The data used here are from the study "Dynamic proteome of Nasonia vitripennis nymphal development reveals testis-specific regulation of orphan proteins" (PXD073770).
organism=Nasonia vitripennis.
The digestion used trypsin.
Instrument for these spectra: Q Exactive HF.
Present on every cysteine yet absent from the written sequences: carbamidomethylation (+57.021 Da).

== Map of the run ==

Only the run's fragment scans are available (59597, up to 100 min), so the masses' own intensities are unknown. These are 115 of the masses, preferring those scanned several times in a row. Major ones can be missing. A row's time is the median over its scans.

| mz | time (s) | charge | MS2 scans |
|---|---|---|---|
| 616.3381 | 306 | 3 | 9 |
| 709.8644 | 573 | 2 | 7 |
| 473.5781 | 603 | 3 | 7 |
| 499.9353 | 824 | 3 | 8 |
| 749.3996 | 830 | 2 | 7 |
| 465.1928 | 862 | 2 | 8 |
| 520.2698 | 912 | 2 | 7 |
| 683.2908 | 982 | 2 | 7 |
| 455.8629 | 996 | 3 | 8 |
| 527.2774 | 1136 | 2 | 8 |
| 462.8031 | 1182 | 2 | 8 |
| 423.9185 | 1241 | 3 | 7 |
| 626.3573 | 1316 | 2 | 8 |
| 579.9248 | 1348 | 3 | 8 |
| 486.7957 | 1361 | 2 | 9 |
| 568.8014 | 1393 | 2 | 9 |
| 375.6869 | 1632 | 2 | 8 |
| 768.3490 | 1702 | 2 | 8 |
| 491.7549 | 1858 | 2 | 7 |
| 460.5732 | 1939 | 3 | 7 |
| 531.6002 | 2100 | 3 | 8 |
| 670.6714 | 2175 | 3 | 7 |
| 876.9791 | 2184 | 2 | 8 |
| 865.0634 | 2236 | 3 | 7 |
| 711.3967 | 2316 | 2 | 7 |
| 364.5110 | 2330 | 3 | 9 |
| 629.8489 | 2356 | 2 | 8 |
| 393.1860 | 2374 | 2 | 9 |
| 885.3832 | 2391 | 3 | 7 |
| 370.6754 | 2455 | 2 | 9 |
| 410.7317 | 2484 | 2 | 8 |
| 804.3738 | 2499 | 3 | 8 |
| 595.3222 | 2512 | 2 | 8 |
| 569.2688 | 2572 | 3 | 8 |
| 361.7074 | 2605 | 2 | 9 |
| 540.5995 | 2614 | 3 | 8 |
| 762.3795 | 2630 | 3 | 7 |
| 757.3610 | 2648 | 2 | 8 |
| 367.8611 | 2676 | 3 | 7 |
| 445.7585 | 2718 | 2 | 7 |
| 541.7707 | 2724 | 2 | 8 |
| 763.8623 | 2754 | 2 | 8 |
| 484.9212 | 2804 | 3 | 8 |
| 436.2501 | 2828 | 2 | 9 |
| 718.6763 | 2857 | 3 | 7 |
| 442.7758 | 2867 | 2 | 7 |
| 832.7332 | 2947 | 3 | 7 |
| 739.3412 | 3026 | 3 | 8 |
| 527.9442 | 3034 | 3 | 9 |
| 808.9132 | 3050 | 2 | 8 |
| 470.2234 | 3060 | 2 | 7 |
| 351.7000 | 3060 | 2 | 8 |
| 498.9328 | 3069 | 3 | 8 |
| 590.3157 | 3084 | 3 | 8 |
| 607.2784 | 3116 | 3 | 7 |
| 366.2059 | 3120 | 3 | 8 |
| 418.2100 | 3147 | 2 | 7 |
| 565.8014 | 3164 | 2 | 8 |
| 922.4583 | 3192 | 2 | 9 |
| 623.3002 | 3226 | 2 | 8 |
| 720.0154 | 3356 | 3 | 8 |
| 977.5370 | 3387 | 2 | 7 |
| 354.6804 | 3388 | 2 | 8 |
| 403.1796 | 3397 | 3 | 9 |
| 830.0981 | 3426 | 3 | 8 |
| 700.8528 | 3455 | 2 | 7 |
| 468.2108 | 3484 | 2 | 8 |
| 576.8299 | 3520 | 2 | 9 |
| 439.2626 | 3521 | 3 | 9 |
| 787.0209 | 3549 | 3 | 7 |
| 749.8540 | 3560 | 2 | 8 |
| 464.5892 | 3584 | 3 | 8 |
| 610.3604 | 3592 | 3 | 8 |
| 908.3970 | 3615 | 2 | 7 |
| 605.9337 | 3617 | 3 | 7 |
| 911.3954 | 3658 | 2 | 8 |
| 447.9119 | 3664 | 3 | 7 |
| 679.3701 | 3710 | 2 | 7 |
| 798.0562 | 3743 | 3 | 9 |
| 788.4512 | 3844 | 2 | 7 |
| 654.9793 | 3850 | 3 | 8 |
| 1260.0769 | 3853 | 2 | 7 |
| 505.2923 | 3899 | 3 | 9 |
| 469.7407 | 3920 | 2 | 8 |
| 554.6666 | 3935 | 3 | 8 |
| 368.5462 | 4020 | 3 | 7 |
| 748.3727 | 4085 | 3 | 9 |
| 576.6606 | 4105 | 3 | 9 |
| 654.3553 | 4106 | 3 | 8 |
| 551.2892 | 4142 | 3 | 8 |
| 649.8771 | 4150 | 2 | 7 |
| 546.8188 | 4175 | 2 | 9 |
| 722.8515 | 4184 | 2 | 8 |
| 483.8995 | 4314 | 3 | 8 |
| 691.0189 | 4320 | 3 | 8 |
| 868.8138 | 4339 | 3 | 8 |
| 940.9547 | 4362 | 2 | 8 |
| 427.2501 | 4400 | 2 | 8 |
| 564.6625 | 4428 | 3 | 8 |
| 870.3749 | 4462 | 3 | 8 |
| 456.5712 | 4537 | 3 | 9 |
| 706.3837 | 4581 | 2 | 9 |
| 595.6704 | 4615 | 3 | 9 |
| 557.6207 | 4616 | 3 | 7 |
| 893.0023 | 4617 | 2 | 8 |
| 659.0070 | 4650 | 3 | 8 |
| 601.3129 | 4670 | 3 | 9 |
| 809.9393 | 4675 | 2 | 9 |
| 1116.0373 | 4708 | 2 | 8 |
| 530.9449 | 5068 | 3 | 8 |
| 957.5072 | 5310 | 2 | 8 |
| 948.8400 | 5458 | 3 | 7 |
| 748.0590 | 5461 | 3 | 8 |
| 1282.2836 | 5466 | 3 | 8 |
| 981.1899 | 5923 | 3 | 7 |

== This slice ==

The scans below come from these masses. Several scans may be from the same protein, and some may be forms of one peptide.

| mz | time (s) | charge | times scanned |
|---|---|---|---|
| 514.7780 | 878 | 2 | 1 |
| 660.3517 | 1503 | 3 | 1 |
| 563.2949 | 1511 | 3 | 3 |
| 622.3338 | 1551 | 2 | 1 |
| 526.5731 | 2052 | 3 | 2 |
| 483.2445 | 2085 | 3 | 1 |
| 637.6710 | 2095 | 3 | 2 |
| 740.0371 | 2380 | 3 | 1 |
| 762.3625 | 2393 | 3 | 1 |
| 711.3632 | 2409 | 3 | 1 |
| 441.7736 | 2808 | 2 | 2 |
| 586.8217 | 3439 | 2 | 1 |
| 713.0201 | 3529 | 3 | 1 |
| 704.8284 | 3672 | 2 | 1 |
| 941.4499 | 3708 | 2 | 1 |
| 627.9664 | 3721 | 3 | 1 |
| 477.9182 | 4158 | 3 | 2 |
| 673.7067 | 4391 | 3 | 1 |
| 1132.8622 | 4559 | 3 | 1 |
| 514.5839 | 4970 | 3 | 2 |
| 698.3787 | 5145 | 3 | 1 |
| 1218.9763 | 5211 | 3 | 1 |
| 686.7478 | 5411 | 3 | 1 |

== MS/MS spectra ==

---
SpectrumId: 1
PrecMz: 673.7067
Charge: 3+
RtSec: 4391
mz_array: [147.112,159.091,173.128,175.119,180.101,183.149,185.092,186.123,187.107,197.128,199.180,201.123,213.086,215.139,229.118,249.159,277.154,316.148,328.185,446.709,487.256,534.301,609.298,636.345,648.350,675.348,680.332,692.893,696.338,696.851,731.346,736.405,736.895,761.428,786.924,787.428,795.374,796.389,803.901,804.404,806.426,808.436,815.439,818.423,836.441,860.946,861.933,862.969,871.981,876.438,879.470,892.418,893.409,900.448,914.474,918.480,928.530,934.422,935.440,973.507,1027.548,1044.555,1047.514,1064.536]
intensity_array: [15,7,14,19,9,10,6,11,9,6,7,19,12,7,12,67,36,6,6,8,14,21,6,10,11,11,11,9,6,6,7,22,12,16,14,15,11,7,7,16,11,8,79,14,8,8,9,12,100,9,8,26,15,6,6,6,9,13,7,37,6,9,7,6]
Identified fragments: 175.119 = y1; 1044.555 = y9; 636.345 = y11(2+); 692.893 = y12(2+); 736.405 = y13(2+); 786.924 = y14(2+); 815.439 = y15(2+); 871.981 = y16(2+); 928.530 = y17(2+); 277.154 = b2; 806.426 = y15-H2O(2+); 862.969 = y16-H2O(2+); 914.474 = b17-NH3(2+); 249.159 = a2; 173.128 = int SL-CO; 201.123 = int SL; 787.428 = y14(2+)+i
Peptide call: YLLGTSLARPCISEGLIR
Estimated confidence: 99%
From: Argininosuccinate synthase (100119510, A0A7M7G3Z3)

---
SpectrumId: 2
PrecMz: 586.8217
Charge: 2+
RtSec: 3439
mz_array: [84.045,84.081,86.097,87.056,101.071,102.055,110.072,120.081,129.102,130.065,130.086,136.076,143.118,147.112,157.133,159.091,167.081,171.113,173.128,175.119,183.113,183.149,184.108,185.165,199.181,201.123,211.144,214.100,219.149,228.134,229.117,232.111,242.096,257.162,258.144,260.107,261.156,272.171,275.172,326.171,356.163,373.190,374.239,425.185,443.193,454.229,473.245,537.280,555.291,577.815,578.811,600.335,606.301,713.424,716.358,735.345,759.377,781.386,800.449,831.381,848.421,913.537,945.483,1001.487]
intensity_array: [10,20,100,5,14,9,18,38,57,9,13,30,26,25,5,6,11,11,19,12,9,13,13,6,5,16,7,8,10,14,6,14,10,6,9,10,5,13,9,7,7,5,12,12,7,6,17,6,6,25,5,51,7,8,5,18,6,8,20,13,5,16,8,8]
Identified fragments: 147.112 = y1; 275.172 = y2; 374.239 = y3; 600.335 = y5; 713.424 = y6; 800.449 = y7; 913.537 = y8; 260.107 = b2; 373.190 = b3; 129.102 = y1-H2O; 130.086 = y1-NH3; 257.162 = y2-H2O; 258.144 = y2-NH3; 242.096 = b2-H2O; 356.163 = b3-NH3; 443.193 = b4-NH3; 555.291 = b5-H2O; 781.386 = b7-H2O; 101.071 = a1; 232.111 = a2; 577.815 = p-H2O(2+); 173.128 = int LS-CO; 183.113 = int LS-H2O; 183.149 = int LP-CO; 201.123 = int LS; 211.144 = int LP; 229.117 = int EV; 326.171 = int PEV; 454.229 = int PEVQ; 84.045 = Imm-E-H2O; 84.081 = Imm-K-NH3; 86.097 = Imm-L/I; 102.055 = Imm-E
Peptide call: QMLSLPEVQK
Estimated confidence: 99%
From: Bifunctional glutamate/proline--tRNA ligase (A0A7M7QFY7)
Looks chimeric with: GLGLDDSLEPR, 2+, precursor 586.30. Ions: 171.113 = b2; 175.119 = y1; 228.134 = b3; 272.171 = y2; 716.358 = y6; 831.381 = y7; 1001.487 = y9

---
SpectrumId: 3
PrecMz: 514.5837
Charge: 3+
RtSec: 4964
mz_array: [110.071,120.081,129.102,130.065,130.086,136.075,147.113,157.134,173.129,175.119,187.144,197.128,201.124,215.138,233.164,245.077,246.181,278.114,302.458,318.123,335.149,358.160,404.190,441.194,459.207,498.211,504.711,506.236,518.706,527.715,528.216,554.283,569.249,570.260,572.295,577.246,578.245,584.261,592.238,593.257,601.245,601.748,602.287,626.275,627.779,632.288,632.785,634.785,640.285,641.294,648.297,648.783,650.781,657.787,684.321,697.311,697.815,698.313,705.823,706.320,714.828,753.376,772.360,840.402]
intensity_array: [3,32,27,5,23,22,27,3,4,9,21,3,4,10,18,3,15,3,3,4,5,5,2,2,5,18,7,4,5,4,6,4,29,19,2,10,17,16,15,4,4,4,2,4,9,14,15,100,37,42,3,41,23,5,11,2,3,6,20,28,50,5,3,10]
Identified fragments: 147.113 = y1; 246.181 = y2; 593.257 = y9(2+); 650.781 = y10(2+); 584.261 = b9(2+); 648.783 = b10(2+); 698.313 = b11(2+); 129.102 = y1-H2O; 130.086 = y1-NH3; 136.075 = Imm-Y
Peptide call: KLDRN(deam)NYDM(ox)EVK
Estimated confidence: 15%
Other possibilities: KLDRNN(deam)YDM(ox)EVK, 10%
From: Uncharacterized protein (A0A7M7T7N2), if the peptide is right

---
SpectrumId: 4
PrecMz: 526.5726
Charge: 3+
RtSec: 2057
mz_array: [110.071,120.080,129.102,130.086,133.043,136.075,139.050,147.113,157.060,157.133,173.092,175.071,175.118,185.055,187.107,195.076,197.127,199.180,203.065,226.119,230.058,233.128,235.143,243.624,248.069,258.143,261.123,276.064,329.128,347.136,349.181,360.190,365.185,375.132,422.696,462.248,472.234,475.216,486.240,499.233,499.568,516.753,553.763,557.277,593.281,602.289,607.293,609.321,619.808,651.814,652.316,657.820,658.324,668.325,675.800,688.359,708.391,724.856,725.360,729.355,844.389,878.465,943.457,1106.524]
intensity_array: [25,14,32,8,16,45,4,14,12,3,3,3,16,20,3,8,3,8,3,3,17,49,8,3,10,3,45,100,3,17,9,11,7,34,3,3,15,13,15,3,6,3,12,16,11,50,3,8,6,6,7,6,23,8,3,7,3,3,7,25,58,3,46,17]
Identified fragments: 175.118 = y1; 349.181 = y3; 486.240 = y4; 243.624 = y4(2+); 557.277 = y5; 658.324 = y6; 729.355 = y7; 365.185 = y7(2+); 844.389 = y8; 422.696 = y8(2+); 943.457 = y9; 472.234 = y9(2+); 1106.524 = y10; 553.763 = y10(2+); 602.289 = y11(2+); 276.064 = b2; 375.132 = b3; 593.281 = y11-H2O(2+); 133.043 = a1; 248.069 = a2; 347.136 = a3; 157.060 = int SS-H2O; 173.092 = int AT; 175.071 = int SS; 197.127 = int VP; 233.128 = int PY-CO; 261.123 = int PY; 360.190 = int VPY; 475.216 = int DVPY; 110.071 = Imm-H; 136.075 = Imm-Y
Peptide call: CDVPYVDATAHSSR
Estimated confidence: 99%
From: Bifunctional glutamate/proline--tRNA ligase (A0A7M7QFY7)

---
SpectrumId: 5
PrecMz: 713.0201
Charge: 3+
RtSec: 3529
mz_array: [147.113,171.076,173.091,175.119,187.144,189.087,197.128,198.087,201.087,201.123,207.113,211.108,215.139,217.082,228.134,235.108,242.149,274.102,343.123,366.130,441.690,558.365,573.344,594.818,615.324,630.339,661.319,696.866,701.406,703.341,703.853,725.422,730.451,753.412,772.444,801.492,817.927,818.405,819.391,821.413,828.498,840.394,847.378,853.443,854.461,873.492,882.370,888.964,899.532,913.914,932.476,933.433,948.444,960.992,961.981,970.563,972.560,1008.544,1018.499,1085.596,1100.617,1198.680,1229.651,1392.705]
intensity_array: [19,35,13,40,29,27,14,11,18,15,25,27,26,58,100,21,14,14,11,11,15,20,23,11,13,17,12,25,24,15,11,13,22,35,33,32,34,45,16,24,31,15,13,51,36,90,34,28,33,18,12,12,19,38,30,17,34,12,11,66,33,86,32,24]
Identified fragments: 175.119 = y1; 573.344 = y5; 701.406 = y6; 772.444 = y7; 873.492 = y8; 972.560 = y9; 1100.617 = y10; 1229.651 = y11; 615.324 = y11(2+); 1392.705 = y12; 696.866 = y12(2+); 753.412 = y13(2+); 817.927 = y14(2+); 853.443 = y15(2+); 888.964 = y16(2+); 932.476 = y17(2+); 960.992 = y18(2+); 1018.499 = y19(2+); 217.082 = b2; 274.102 = b3; 343.123 = b4-H2O; 189.087 = a2
Peptide call: TDGSAAELYEQVTAQGNKVR
Estimated confidence: 99%
From: Bifunctional glutamate/proline--tRNA ligase (A0A7M7QFY7)
Looks chimeric with: VQIDAANGVGALAVK, 2+, precursor 713.41. Ions: 147.113 = y1; 228.134 = b2; 828.498 = y9; 899.532 = y10; 970.563 = y11; 1085.596 = y12; 1198.680 = y13

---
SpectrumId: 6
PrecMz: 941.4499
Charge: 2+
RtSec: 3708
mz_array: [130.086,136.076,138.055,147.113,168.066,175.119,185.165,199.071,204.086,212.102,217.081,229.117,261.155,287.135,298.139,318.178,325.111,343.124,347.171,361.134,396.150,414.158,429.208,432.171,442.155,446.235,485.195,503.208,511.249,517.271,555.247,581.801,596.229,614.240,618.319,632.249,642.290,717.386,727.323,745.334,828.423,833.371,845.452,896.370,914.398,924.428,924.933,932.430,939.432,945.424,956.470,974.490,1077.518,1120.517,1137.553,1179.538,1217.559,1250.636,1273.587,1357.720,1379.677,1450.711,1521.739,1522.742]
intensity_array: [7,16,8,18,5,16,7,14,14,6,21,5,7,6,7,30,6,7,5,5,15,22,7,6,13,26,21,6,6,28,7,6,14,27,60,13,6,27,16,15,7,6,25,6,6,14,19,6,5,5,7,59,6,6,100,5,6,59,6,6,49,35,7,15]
Compared with scan 5, the neutral mass is about 255.15 Da lighter. Shared peaks include that scan's b2. Moved by the same mass: that scan's y10 to 845.452 (y8 here), y11 to 974.490 (y9 here), y12 to 1137.553 (y10 here).
Identified fragments: 147.113 = y1; 261.155 = y2; 318.178 = y3; 446.235 = y4; 517.271 = y5; 618.319 = y6; 717.386 = y7; 845.452 = y8; 974.490 = y9; 1137.553 = y10; 1250.636 = y11; 1379.677 = y12; 1450.711 = y13; 1521.739 = y14; 217.081 = b2; 361.134 = b4; 432.171 = b5; 503.208 = b6; 632.249 = b7; 745.334 = b8; 130.086 = y1-NH3; 429.208 = y4-NH3; 828.423 = y8-NH3; 956.470 = y9-H2O; 1120.517 = y10-NH3; 199.071 = b2-H2O; 343.124 = b4-H2O; 414.158 = b5-H2O; 485.195 = b6-H2O; 614.240 = b7-H2O; 727.323 = b8-H2O; 932.430 = p-H2O(2+); 287.135 = int GSAA; 136.076 = Imm-Y
Peptide call: TDGSAAELYEQVTAQGNK
Estimated confidence: 99%
From: Bifunctional glutamate/proline--tRNA ligase (A0A7M7QFY7)

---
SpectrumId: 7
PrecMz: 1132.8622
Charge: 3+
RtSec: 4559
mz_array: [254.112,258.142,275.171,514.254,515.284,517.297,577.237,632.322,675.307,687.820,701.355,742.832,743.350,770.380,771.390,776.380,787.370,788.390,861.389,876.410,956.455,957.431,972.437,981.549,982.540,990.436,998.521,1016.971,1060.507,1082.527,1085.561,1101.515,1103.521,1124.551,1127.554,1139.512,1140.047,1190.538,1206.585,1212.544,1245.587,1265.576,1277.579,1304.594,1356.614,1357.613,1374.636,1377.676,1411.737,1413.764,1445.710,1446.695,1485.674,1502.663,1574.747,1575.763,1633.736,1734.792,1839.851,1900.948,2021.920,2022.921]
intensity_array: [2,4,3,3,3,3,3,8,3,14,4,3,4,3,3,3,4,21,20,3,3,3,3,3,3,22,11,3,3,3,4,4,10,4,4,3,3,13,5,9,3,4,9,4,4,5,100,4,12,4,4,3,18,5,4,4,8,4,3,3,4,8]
Identified fragments: 275.171 = y2; 517.297 = y4; 632.322 = y5; 861.389 = y8; 990.436 = y9; 1103.521 = y10; 1190.538 = y11; 1277.579 = y12; 1374.636 = y13; 687.820 = y13(2+); 1633.736 = y15; 1734.792 = y16; 1304.594 = y24(2+); 515.284 = b5; 258.142 = b5(2+); 701.355 = b6; 788.390 = b7; 998.521 = b9; 1085.561 = b10; 1245.587 = b11; 1445.710 = b13; 1574.747 = b14; 2021.920 = b18; 972.437 = y9-H2O; 1356.614 = y13-H2O; 1357.613 = y13-NH3; 1485.674 = y14-NH3; 770.380 = b7-H2O; 771.390 = b7-H2O+i; 1575.763 = b14+i; 2022.921 = b18+i
Peptide call: LTGKDWSPLSCTVESTMQPSSIEGGDDLEQK via the M+1 peak
Estimated confidence: 99%
From: Bifunctional glutamate/proline--tRNA ligase (A0A7M7QFY7)

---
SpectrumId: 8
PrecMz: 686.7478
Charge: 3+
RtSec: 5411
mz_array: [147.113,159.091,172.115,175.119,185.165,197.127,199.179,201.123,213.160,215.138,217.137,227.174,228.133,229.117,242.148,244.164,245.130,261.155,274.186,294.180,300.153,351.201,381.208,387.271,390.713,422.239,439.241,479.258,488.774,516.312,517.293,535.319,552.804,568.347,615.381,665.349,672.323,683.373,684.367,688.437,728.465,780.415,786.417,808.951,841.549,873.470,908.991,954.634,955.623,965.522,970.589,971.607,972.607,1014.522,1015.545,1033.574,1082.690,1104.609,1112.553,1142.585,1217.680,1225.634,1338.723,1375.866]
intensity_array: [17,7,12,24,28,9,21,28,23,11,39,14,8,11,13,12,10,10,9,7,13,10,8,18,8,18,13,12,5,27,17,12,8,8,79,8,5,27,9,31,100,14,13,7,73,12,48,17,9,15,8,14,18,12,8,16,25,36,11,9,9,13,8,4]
Identified fragments: 175.119 = y1; 274.186 = y2; 387.271 = y3; 516.312 = y4; 615.381 = y5; 728.465 = y6; 841.549 = y7; 954.634 = y8; 1082.690 = y10; 1375.866 = y13; 688.437 = y13(2+); 213.160 = b2; 568.347 = b6; 683.373 = b7; 780.415 = b8; 1033.574 = b11; 1104.609 = b12; 1217.680 = b13; 1015.545 = b11-H2O; 185.165 = a2; 197.127 = int PV; 199.179 = int LL-CO; 201.123 = int VE-CO; 227.174 = int LL; 228.133 = int VGA; 229.117 = int VE; 242.148 = int GAL; 294.180 = int PPV; 351.201 = int PPVG; 422.239 = int PPVGA
Peptide call: LVVNAADPPVGALLIVEIVR
Estimated confidence: 99%
From: Bifunctional glutamate/proline--tRNA ligase (A0A7M7QFY7)

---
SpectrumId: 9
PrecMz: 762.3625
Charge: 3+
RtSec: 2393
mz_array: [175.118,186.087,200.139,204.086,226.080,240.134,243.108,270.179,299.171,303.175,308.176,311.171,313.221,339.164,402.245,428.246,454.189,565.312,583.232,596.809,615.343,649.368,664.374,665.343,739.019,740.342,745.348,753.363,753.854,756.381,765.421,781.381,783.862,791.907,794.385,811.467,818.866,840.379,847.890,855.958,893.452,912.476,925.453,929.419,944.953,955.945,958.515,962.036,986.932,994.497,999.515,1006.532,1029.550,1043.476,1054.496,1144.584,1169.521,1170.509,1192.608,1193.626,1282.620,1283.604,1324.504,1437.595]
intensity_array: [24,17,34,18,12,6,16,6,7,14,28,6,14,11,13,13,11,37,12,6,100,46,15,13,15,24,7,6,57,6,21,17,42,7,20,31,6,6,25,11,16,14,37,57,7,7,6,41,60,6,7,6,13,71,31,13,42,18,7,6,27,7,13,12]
Identified fragments: 175.118 = y1; 649.368 = y5; 740.342 = y12(2+); 783.862 = y13(2+); 847.890 = y14(2+); 929.419 = y15(2+); 986.932 = y16(2+); 1043.476 = y17(2+); 200.139 = b2; 313.221 = b3; 428.246 = b4; 818.866 = b14(2+)
Peptide call: AKIDYQSPNGCMRDPTIYR
Estimated confidence: 90%
From: Bifunctional glutamate/proline--tRNA ligase (A0A7M7QFY7)

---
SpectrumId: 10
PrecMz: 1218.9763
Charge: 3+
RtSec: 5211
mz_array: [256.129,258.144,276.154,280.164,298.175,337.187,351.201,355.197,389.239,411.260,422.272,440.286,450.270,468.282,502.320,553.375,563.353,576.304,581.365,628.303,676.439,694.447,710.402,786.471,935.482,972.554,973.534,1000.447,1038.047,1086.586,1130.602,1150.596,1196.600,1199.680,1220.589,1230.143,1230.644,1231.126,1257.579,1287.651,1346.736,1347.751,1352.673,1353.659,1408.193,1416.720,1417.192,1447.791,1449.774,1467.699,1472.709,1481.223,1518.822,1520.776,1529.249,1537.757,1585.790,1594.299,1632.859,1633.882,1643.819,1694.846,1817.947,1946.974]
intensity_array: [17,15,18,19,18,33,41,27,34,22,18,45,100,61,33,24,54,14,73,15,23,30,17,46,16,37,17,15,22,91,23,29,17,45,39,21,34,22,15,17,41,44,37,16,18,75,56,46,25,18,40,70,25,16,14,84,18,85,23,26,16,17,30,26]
Identified fragments: 276.154 = y2; 389.239 = y3; 502.320 = y4; 786.471 = y7; 972.554 = y8; 1086.586 = y9; 1199.680 = y10; 1346.736 = y11; 1447.791 = y12; 1518.822 = y13; 1632.859 = y14; 1817.947 = y16; 1946.974 = y17; 1038.047 = y18(2+); 1230.143 = y22(2+); 1287.651 = y23(2+); 1416.720 = y25(2+); 1481.223 = y26(2+); 1537.757 = y27(2+); 1594.299 = y28(2+); 1643.819 = y29(2+); 468.282 = b5; 581.365 = b6; 694.447 = b7; 1196.600 = b11; 1467.699 = b14; 1520.776 = b28(2+); 258.144 = y2-H2O; 1408.193 = y25-NH3(2+); 1472.709 = y26-NH3(2+); 1529.249 = y27-NH3(2+); 1585.790 = y28-NH3(2+); 351.201 = b4-H2O; 450.270 = b5-H2O; 563.353 = b6-H2O; 676.439 = b7-H2O; 440.286 = a5; 256.129 = int GPT; 280.164 = int PTV-H2O; 298.175 = int PTV; 355.197 = int GPTV; 411.260 = int PTVL; 1230.644 = y22(2+)+i; 1347.751 = y11+i
Peptide call: IGPTVLIEEEDAEALKEGQNATFINWGNLLIEK
Estimated confidence: 90%
From: Bifunctional glutamate/proline--tRNA ligase (A0A7M7QFY7)

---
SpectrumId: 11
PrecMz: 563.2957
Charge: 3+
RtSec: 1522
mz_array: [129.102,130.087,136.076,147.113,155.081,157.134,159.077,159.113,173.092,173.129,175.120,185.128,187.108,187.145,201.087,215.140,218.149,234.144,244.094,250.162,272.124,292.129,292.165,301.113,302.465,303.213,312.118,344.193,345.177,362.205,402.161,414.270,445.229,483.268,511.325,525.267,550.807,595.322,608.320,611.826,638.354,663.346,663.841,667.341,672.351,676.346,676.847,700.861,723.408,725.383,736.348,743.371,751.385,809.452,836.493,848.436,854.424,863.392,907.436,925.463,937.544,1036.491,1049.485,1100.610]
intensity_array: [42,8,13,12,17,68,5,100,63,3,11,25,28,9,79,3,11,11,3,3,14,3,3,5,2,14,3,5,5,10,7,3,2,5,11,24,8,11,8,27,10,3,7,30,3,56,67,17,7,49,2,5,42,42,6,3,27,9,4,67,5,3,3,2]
Identified fragments: 147.113 = y1; 218.149 = y2; 159.113 = y3(2+); 414.270 = y4; 511.325 = y5; 809.452 = y8; 937.544 = y9; 1100.610 = y10; 550.807 = y10(2+); 608.320 = y11(2+); 672.351 = y12(2+); 700.861 = y13(2+); 751.385 = y14(2+); 187.108 = b2; 345.177 = b4; 129.102 = y1-H2O; 130.087 = y1-NH3; 663.346 = y12-H2O(2+); 663.841 = y12-NH3(2+); 301.113 = int GQD; 402.161 = int TGQD; 136.076 = Imm-Y
Peptide call: SVTGQDYKPNSPPVAK
Estimated confidence: 99%
From: Bifunctional glutamate/proline--tRNA ligase (A0A7M7QFY7)

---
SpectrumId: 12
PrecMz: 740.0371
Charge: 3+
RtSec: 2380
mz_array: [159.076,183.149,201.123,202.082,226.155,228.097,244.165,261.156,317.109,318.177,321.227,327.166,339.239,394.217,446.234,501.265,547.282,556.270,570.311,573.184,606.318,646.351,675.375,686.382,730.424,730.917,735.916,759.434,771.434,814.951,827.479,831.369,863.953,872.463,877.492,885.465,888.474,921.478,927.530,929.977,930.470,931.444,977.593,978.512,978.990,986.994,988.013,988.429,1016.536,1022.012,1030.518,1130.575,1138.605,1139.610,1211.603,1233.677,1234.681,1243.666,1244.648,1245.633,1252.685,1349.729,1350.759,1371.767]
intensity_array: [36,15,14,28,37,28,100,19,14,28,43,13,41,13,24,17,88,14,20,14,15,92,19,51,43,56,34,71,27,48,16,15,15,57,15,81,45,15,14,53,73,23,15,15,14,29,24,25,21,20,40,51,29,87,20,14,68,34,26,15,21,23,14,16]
Identified fragments: 261.156 = y2; 318.177 = y3; 446.234 = y4; 547.282 = y5; 646.351 = y6; 759.434 = y7; 888.474 = y8; 1016.536 = y9; 1130.575 = y10; 1243.666 = y11; 1371.767 = y12; 686.382 = y12(2+); 735.916 = y13(2+); 771.434 = y14(2+); 814.951 = y15(2+); 872.463 = y16(2+); 929.977 = y17(2+); 986.994 = y18(2+); 1030.518 = y19(2+); 159.076 = b2; 863.953 = y16-NH3(2+); 228.097 = b3-H2O; 201.123 = int VT; 202.082 = int SN; 317.109 = int SND
Peptide call: ASSNDDSAVKINQEIVTQGNK
Estimated confidence: 99%
From: Bifunctional glutamate/proline--tRNA ligase (A0A7M7QFY7)
Looks chimeric with: KPLPDNVIVQEPK, 2+, precursor 738.93. Ions: 226.155 = b2; 244.165 = y2; 339.239 = b3; 501.265 = y4; 1138.605 = y10; 1233.677 = b11

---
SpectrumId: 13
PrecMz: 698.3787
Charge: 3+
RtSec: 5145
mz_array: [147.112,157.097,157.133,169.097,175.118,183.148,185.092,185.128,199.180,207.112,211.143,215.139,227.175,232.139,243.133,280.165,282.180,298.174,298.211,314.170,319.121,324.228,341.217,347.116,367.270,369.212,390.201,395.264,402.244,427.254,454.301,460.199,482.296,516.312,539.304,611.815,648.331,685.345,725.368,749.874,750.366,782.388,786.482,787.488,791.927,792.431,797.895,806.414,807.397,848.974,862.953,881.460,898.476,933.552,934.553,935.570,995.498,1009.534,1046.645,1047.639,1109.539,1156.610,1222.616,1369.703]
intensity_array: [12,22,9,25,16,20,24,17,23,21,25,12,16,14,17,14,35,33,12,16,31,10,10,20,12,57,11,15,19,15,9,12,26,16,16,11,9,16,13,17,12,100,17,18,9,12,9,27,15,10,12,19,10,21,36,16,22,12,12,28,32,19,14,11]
Identified fragments: 175.118 = y1; 232.139 = y2; 402.244 = y4; 539.304 = y5; 725.368 = y7; 782.388 = y8; 881.460 = y9; 995.498 = y10; 1109.539 = y11; 1222.616 = y12; 611.815 = y12(2+); 1369.703 = y13; 685.345 = y13(2+); 749.874 = y14(2+); 806.414 = y15(2+); 862.953 = y16(2+); 898.476 = y17(2+); 185.092 = b2; 298.174 = b3; 369.212 = b4; 482.296 = b5; 797.895 = y15-NH3(2+); 280.165 = b3-H2O; 157.097 = a2; 341.217 = a4; 454.301 = a5; 157.133 = int LA-CO; 183.148 = int PL-CO; 185.128 = int LA; 199.180 = int II-CO; 211.143 = int PL; 215.139 = int IE-CO; 227.175 = int II; 243.133 = int IE; 298.211 = int LAI; 390.201 = int IEF; 427.254 = int AIIE
Peptide call: SPLAIIEFLNNVGGEHGIGR
Estimated confidence: 99%
From: Argininosuccinate synthase (100119510, A0A7M7G3Z3)
Looks chimeric with: APLILAELLFDQHIAAQVK, 3+, precursor 697.41. Ions: 147.112 = y1; 169.097 = b2; 282.180 = b3; 395.264 = b4; 516.312 = y5; 1009.534 = y9; 1156.610 = y10

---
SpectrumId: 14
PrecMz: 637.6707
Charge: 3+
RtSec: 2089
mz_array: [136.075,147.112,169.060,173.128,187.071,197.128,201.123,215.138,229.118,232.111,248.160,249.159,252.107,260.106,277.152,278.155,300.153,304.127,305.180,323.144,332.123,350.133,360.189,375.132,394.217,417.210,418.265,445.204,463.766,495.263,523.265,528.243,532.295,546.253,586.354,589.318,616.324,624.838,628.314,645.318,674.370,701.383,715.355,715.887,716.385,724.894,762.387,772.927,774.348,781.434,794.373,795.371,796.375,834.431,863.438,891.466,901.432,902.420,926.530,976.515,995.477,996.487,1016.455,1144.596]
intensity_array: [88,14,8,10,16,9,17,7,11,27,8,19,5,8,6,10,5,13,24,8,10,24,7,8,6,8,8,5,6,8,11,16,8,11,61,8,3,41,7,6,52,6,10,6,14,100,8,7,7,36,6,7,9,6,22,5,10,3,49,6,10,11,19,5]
Identified fragments: 147.112 = y1; 248.160 = y2; 305.180 = y3; 418.265 = y4; 586.354 = y6; 701.383 = y7; 926.530 = y9; 463.766 = y9(2+); 532.295 = y10(2+); 589.318 = y11(2+); 624.838 = y12(2+); 674.370 = y13(2+); 724.894 = y14(2+); 781.434 = y15(2+); 187.071 = b2; 350.133 = b3; 201.123 = y4-NH3(2+); 616.324 = y12-NH3(2+); 715.887 = y14-H2O(2+); 716.385 = y14-NH3(2+); 772.927 = y15-NH3(2+); 169.060 = b2-H2O; 332.123 = b3-H2O; 445.204 = b4-H2O; 546.253 = b5-H2O; 645.318 = b6-H2O; 197.128 = int LT-H2O; 215.138 = int LT; 249.159 = int YL-CO; 252.107 = int NH; 277.152 = int YL; 323.144 = int ANH; 136.075 = Imm-Y
Peptide call: EGYLTVANHPKDPAIGTK
Estimated confidence: 99%
From: Bifunctional glutamate/proline--tRNA ligase (A0A7M7QFY7)

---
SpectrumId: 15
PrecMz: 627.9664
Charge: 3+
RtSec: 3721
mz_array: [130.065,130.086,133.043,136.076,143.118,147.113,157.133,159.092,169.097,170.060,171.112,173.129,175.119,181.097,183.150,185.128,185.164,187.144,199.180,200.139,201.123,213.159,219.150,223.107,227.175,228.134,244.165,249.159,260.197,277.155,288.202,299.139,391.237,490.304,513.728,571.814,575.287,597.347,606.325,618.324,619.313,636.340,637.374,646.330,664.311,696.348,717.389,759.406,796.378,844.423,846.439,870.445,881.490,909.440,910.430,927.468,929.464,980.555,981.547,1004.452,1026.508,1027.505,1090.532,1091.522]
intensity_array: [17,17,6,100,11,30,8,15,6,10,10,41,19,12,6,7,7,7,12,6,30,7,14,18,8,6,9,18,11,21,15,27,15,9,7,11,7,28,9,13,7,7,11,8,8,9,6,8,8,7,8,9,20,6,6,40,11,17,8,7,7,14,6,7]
Same neutral mass as scan 6, at another charge and at about the same time. Shared peaks include scan 6's y1, y6 and y7.
Identified fragments: 147.113 = y1; 618.324 = y6; 717.389 = y7; 130.086 = y1-NH3; 796.378 = y15-NH3(2+); 136.076 = Imm-Y
Peptide call: TDGSAAELYEQVTAQGNK
Estimated confidence: 60%
From: Bifunctional glutamate/proline--tRNA ligase (A0A7M7QFY7), if the peptide is right

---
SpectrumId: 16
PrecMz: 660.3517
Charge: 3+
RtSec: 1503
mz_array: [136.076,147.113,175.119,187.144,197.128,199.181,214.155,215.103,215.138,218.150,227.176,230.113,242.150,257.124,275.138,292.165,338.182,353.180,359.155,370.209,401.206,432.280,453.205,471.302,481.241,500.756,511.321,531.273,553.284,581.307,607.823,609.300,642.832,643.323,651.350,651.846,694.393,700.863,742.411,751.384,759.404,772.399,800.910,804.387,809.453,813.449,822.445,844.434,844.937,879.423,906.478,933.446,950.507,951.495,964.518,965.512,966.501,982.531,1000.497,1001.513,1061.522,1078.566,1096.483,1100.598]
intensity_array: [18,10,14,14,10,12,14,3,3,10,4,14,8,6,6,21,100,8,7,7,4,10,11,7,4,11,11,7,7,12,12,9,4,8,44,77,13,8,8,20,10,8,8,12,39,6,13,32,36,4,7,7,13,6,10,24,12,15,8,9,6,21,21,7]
Compared with scan 11, the neutral mass is about 291.17 Da heavier. The peaks in common include scan 11's y1, y2, y5, y8, y10, y13(2+) and y14(2+).
Identified fragments: 147.113 = y1; 218.150 = y2; 511.321 = y5; 809.453 = y8; 1100.598 = y10; 700.863 = y13(2+); 751.384 = y14(2+); 800.910 = y15(2+); 844.434 = y16(2+); 292.165 = b2; 879.423 = b8; 694.393 = y7-H2O; 275.138 = b2-NH3; 136.076 = Imm-Y; 844.937 = y16(2+)+i
Peptide call: YKSVTGQDYKPNSPPVAK
Estimated confidence: 90%
From: Bifunctional glutamate/proline--tRNA ligase (A0A7M7QFY7)

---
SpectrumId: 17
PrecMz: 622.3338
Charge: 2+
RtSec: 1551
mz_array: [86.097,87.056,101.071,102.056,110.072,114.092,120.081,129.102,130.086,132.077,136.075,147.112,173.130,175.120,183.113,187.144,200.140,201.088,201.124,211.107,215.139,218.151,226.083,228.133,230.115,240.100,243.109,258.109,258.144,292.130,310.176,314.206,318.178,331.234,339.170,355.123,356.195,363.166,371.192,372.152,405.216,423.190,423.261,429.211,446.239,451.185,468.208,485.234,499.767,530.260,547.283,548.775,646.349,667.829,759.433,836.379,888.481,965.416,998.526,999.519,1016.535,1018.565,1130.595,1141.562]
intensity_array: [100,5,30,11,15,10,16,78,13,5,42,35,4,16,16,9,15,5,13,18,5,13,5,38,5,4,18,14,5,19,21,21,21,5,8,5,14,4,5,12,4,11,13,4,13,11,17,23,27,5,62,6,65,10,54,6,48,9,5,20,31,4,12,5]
Against scan 12, this peptide measures about 974.44 Da lighter. Shared peaks include scan 12's y3, y4, y5, y6, y7, y8, y9 and y10.
Identified fragments: 147.112 = y1; 318.178 = y3; 446.239 = y4; 547.283 = y5; 646.349 = y6; 759.433 = y7; 888.481 = y8; 1016.535 = y9; 1130.595 = y10; 228.133 = b2; 356.195 = b3; 485.234 = b4; 129.102 = y1-H2O; 130.086 = y1-NH3; 429.211 = y4-NH3; 530.260 = y5-NH3; 998.526 = y9-H2O; 999.519 = y9-NH3; 499.767 = y9-H2O(2+); 211.107 = b2-NH3; 339.170 = b3-NH3; 468.208 = b4-NH3; 200.140 = a2; 173.130 = int VT-CO; 183.113 = int VT-H2O; 201.124 = int VT; 230.115 = int TQ; 243.109 = int NQ; 258.109 = int QE; 314.206 = int IVT; 371.192 = int QEI; 372.152 = int NQE; 86.097 = Imm-L/I; 87.056 = Imm-N; 101.071 = Imm-Q; 102.056 = Imm-E
Peptide call: INQEIVTQGNK
Estimated confidence: 99%
From: Bifunctional glutamate/proline--tRNA ligase (A0A7M7QFY7)

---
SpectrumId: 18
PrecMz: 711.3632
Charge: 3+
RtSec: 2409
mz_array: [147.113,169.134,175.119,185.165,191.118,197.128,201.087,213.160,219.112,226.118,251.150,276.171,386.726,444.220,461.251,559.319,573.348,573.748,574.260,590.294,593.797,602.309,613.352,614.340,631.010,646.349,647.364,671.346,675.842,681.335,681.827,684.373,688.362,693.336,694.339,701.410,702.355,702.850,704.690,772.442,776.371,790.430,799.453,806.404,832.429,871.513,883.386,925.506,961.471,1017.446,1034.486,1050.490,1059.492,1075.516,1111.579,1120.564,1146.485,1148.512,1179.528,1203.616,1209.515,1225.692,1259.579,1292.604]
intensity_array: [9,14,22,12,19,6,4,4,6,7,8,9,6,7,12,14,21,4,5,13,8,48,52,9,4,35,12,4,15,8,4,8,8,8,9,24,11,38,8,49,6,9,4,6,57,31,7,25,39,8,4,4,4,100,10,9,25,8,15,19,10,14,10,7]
Identified fragments: 175.119 = y1; 573.348 = y5; 701.410 = y6; 772.442 = y7; 386.726 = y7(2+); 871.513 = y8; 799.453 = y14(2+); 1017.446 = b10; 1146.485 = b11; 573.748 = b11(2+); 1259.579 = b12; 684.373 = y6-NH3; 704.690 = p-H2O(3+)
Peptide call: GSDSADKINEEIVAQGNKVR via the M+2 peak
Estimated confidence: 90%
From: Bifunctional glutamate/proline--tRNA ligase (A0A7M7QFY7)

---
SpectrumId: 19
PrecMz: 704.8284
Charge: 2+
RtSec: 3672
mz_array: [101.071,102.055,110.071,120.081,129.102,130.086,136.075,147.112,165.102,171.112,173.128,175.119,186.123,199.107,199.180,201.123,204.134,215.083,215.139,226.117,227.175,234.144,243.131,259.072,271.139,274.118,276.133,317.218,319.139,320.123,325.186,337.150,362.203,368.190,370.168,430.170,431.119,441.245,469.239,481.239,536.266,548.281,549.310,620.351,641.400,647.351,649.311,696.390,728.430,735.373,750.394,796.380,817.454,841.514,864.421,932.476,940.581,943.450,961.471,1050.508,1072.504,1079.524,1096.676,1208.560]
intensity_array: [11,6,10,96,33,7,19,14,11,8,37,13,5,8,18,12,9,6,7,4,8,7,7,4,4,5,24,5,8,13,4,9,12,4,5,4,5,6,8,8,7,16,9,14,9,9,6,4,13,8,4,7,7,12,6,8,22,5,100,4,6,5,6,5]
Identified fragments: 175.119 = y1; 549.310 = y5; 620.351 = y6; 735.373 = y7; 368.190 = y7(2+); 864.421 = y8; 961.471 = y9; 481.239 = y9(2+); 320.123 = b3; 943.450 = y9-H2O; 1072.504 = y10-NH3; 536.266 = y10-H2O(2+); 430.170 = b4-H2O; 101.071 = Imm-Q; 102.055 = Imm-E; 120.081 = Imm-F
Peptide call: GDFQPEDAGGFIR
Estimated confidence: 99%
From: Argininosuccinate synthase (100119510, A0A7M7G3Z3)
Looks chimeric with: TPNGVVLSPVQLGK, 2+, precursor 704.91. Ions: 147.112 = y1; 199.107 = b2; 204.134 = y2; 317.218 = y3; 370.168 = b4; 469.239 = b5; 641.400 = y6; 728.430 = y7; 841.514 = y8; 940.581 = y9; 1096.676 = y11

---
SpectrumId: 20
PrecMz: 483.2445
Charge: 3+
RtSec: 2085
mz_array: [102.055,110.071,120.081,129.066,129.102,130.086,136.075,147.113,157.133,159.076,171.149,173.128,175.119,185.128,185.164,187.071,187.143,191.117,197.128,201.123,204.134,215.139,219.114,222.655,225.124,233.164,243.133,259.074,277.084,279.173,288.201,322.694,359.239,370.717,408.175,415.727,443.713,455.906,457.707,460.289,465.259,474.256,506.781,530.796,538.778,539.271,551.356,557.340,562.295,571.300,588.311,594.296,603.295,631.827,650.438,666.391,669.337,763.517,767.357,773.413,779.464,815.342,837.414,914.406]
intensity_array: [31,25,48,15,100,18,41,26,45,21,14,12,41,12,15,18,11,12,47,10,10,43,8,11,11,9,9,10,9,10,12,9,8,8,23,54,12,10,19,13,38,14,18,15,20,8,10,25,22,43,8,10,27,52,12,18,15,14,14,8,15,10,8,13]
Identified fragments: 175.119 = y1; 222.655 = y3(2+); 322.694 = y5(2+); 773.413 = y6; 415.727 = y7(2+); 465.259 = y8(2+); 538.778 = y9(2+); 603.295 = y10(2+); 243.133 = b2; 506.781 = y9-CH4SO(2+); 571.300 = y10-CH4SO(2+); 594.296 = y10-H2O(2+); 225.124 = b2-H2O; 102.055 = a1; 215.139 = a2
Peptide call: EIEM(ox)VGEAELRR
Estimated confidence: 99%
From: Bifunctional glutamate/proline--tRNA ligase (A0A7M7QFY7)

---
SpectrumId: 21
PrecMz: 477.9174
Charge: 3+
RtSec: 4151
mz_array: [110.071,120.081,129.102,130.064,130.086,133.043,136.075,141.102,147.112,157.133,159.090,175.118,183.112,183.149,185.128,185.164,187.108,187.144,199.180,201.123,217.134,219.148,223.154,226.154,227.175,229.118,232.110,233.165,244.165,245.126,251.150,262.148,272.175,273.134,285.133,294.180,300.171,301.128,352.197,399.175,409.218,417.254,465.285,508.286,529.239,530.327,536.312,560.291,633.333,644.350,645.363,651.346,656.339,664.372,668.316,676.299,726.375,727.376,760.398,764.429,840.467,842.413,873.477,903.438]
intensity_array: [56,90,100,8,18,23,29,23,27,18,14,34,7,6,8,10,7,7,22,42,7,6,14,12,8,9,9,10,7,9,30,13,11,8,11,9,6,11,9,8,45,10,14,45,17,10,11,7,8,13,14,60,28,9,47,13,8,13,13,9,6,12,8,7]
Identified fragments: 175.118 = y1; 262.148 = y2; 409.218 = y3; 508.286 = y4; 668.316 = y5; 251.150 = b2; 352.197 = b3; 465.285 = b4; 536.312 = b5; 651.346 = b6; 764.429 = b7; 245.126 = y2-NH3; 633.333 = b6-H2O; 223.154 = a2; 157.133 = int IA-CO; 185.128 = int IA; 201.123 = int DI-CO; 229.118 = int DI; 110.071 = Imm-H; 120.081 = Imm-F; 133.043 = Imm-C(cam)
Peptide call: HLTIADICVFSR
Estimated confidence: 99%
From: Bifunctional glutamate/proline--tRNA ligase (A0A7M7QFY7)

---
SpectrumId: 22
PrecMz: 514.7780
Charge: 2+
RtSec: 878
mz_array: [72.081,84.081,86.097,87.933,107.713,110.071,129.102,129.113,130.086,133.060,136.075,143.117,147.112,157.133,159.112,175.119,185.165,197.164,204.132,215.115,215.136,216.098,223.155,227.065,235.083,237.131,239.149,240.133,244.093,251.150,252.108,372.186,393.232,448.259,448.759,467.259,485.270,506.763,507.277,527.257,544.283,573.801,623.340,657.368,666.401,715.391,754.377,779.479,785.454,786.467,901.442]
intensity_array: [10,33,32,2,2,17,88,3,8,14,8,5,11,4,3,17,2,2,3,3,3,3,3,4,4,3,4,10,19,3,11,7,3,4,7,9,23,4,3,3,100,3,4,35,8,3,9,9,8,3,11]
Identified fragments: 175.119 = y1; 544.283 = y5; 657.368 = y6; 785.454 = y7; 393.232 = y7(2+); 244.093 = b2; 372.186 = b3; 485.270 = b4; 215.115 = y4-H2O(2+); 527.257 = y5-NH3; 448.259 = y8-H2O(2+); 448.759 = y8-NH3(2+); 227.065 = b2-NH3; 467.259 = b4-H2O; 216.098 = a2; 84.081 = Imm-K-NH3; 86.097 = Imm-L/I; 129.113 = Imm-R
Peptide call: DQKLPSANR
Estimated confidence: 99%
From: Bifunctional glutamate/proline--tRNA ligase (A0A7M7QFY7)

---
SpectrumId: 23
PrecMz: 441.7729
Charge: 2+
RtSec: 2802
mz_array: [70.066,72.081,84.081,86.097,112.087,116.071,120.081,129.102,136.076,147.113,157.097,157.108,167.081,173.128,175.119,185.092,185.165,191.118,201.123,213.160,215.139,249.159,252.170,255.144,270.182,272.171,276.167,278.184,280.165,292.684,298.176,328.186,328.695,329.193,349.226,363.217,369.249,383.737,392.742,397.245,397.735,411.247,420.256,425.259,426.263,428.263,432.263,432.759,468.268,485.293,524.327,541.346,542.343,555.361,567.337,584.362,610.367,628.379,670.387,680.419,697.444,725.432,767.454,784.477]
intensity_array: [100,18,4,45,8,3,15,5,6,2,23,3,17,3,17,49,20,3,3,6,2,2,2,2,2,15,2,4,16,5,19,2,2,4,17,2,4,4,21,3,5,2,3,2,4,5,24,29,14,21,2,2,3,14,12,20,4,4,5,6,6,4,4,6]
Identified fragments: 175.119 = y1; 555.361 = y5; 278.184 = y5(2+); 670.387 = y6; 213.160 = b2; 328.186 = b3; 157.108 = y1-H2O; 185.165 = a2; 70.066 = Imm-P; 72.081 = Imm-V; 86.097 = Imm-L/I; 112.087 = Imm-R-NH3
Peptide call: VIDPVAIR
Estimated confidence: 90%
From: Bifunctional glutamate/proline--tRNA ligase (A0A7M7QFY7)

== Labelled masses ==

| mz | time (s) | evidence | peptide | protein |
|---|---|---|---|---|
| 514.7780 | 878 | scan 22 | DQKLPSANR | Bifunctional glutamate/proline--tRNA ligase (A0A7M7QFY7) |
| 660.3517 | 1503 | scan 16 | YKSVTGQDYKPNSPPVAK | Bifunctional glutamate/proline--tRNA ligase (A0A7M7QFY7) |
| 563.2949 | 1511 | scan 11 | SVTGQDYKPNSPPVAK | Bifunctional glutamate/proline--tRNA ligase (A0A7M7QFY7) |
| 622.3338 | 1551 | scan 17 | INQEIVTQGNK | Bifunctional glutamate/proline--tRNA ligase (A0A7M7QFY7) |
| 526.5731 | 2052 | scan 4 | CDVPYVDATAHSSR | Bifunctional glutamate/proline--tRNA ligase (A0A7M7QFY7) |
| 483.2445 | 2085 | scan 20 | EIEM(ox)VGEAELRR | Bifunctional glutamate/proline--tRNA ligase (A0A7M7QFY7) |
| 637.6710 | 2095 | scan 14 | EGYLTVANHPKDPAIGTK | Bifunctional glutamate/proline--tRNA ligase (A0A7M7QFY7) |
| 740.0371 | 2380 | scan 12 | ASSNDDSAVKINQEIVTQGNK | Bifunctional glutamate/proline--tRNA ligase (A0A7M7QFY7) |
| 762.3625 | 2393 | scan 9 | AKIDYQSPNGCMRDPTIYR | Bifunctional glutamate/proline--tRNA ligase (A0A7M7QFY7) |
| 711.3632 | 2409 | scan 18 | GSDSADKINEEIVAQGNKVR via the M+2 peak | Bifunctional glutamate/proline--tRNA ligase (A0A7M7QFY7) |
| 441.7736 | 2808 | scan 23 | VIDPVAIR | Bifunctional glutamate/proline--tRNA ligase (A0A7M7QFY7) |
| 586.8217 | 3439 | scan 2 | QMLSLPEVQK | Bifunctional glutamate/proline--tRNA ligase (A0A7M7QFY7) |
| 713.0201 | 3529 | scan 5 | TDGSAAELYEQVTAQGNKVR | Bifunctional glutamate/proline--tRNA ligase (A0A7M7QFY7) |
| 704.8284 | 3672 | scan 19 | GDFQPEDAGGFIR | Argininosuccinate synthase (A0A7M7G3Z3) |
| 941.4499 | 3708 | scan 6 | TDGSAAELYEQVTAQGNK | Bifunctional glutamate/proline--tRNA ligase (A0A7M7QFY7) |
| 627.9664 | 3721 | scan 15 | TDGSAAELYEQVTAQGNK (uncertain) | Bifunctional glutamate/proline--tRNA ligase (A0A7M7QFY7), if the peptide is right |
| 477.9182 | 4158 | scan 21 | HLTIADICVFSR | Bifunctional glutamate/proline--tRNA ligase (A0A7M7QFY7) |
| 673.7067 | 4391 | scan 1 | YLLGTSLARPCISEGLIR | Argininosuccinate synthase (A0A7M7G3Z3) |
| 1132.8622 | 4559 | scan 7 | LTGKDWSPLSCTVESTMQPSSIEGGDDLEQK via the M+1 peak | Bifunctional glutamate/proline--tRNA ligase (A0A7M7QFY7) |
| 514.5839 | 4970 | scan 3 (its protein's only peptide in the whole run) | KLDRN(deam)NYDM(ox)EVK (only a guess) | Uncharacterized protein (A0A7M7T7N2), if the peptide is right (rests on one peptide) |
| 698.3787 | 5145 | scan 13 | SPLAIIEFLNNVGGEHGIGR | Argininosuccinate synthase (A0A7M7G3Z3) |
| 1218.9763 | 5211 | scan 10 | IGPTVLIEEEDAEALKEGQNATFINWGNLLIEK | Bifunctional glutamate/proline--tRNA ligase (A0A7M7QFY7) |
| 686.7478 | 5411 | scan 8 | LVVNAADPPVGALLIVEIVR | Bifunctional glutamate/proline--tRNA ligase (A0A7M7QFY7) |

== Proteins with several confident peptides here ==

- Scans 1, 13 and 19: 3 peptides of Argininosuccinate synthase (100119510, A0A7M7G3Z3). These scans cover residues 103-120, 262-281 and 397-409 of its 427 residues.
- Scans 2, 4, 5, 6, 7, 8, 9, 10, 11, 12, 14, 16, 17, 18, 20, 21, 22 and 23: 18 peptides of Bifunctional glutamate/proline--tRNA ligase (A0A7M7QFY7). These scans cover residues 5-24, 125-136, 159-168, 321-329, 357-375, 516-523, 542-559, 563-595, 676-687, 704-717, 753-772, 798-815, 893-913, 960-979 and 1076-1106 of its 1706 residues. Scan 15 may belong here too.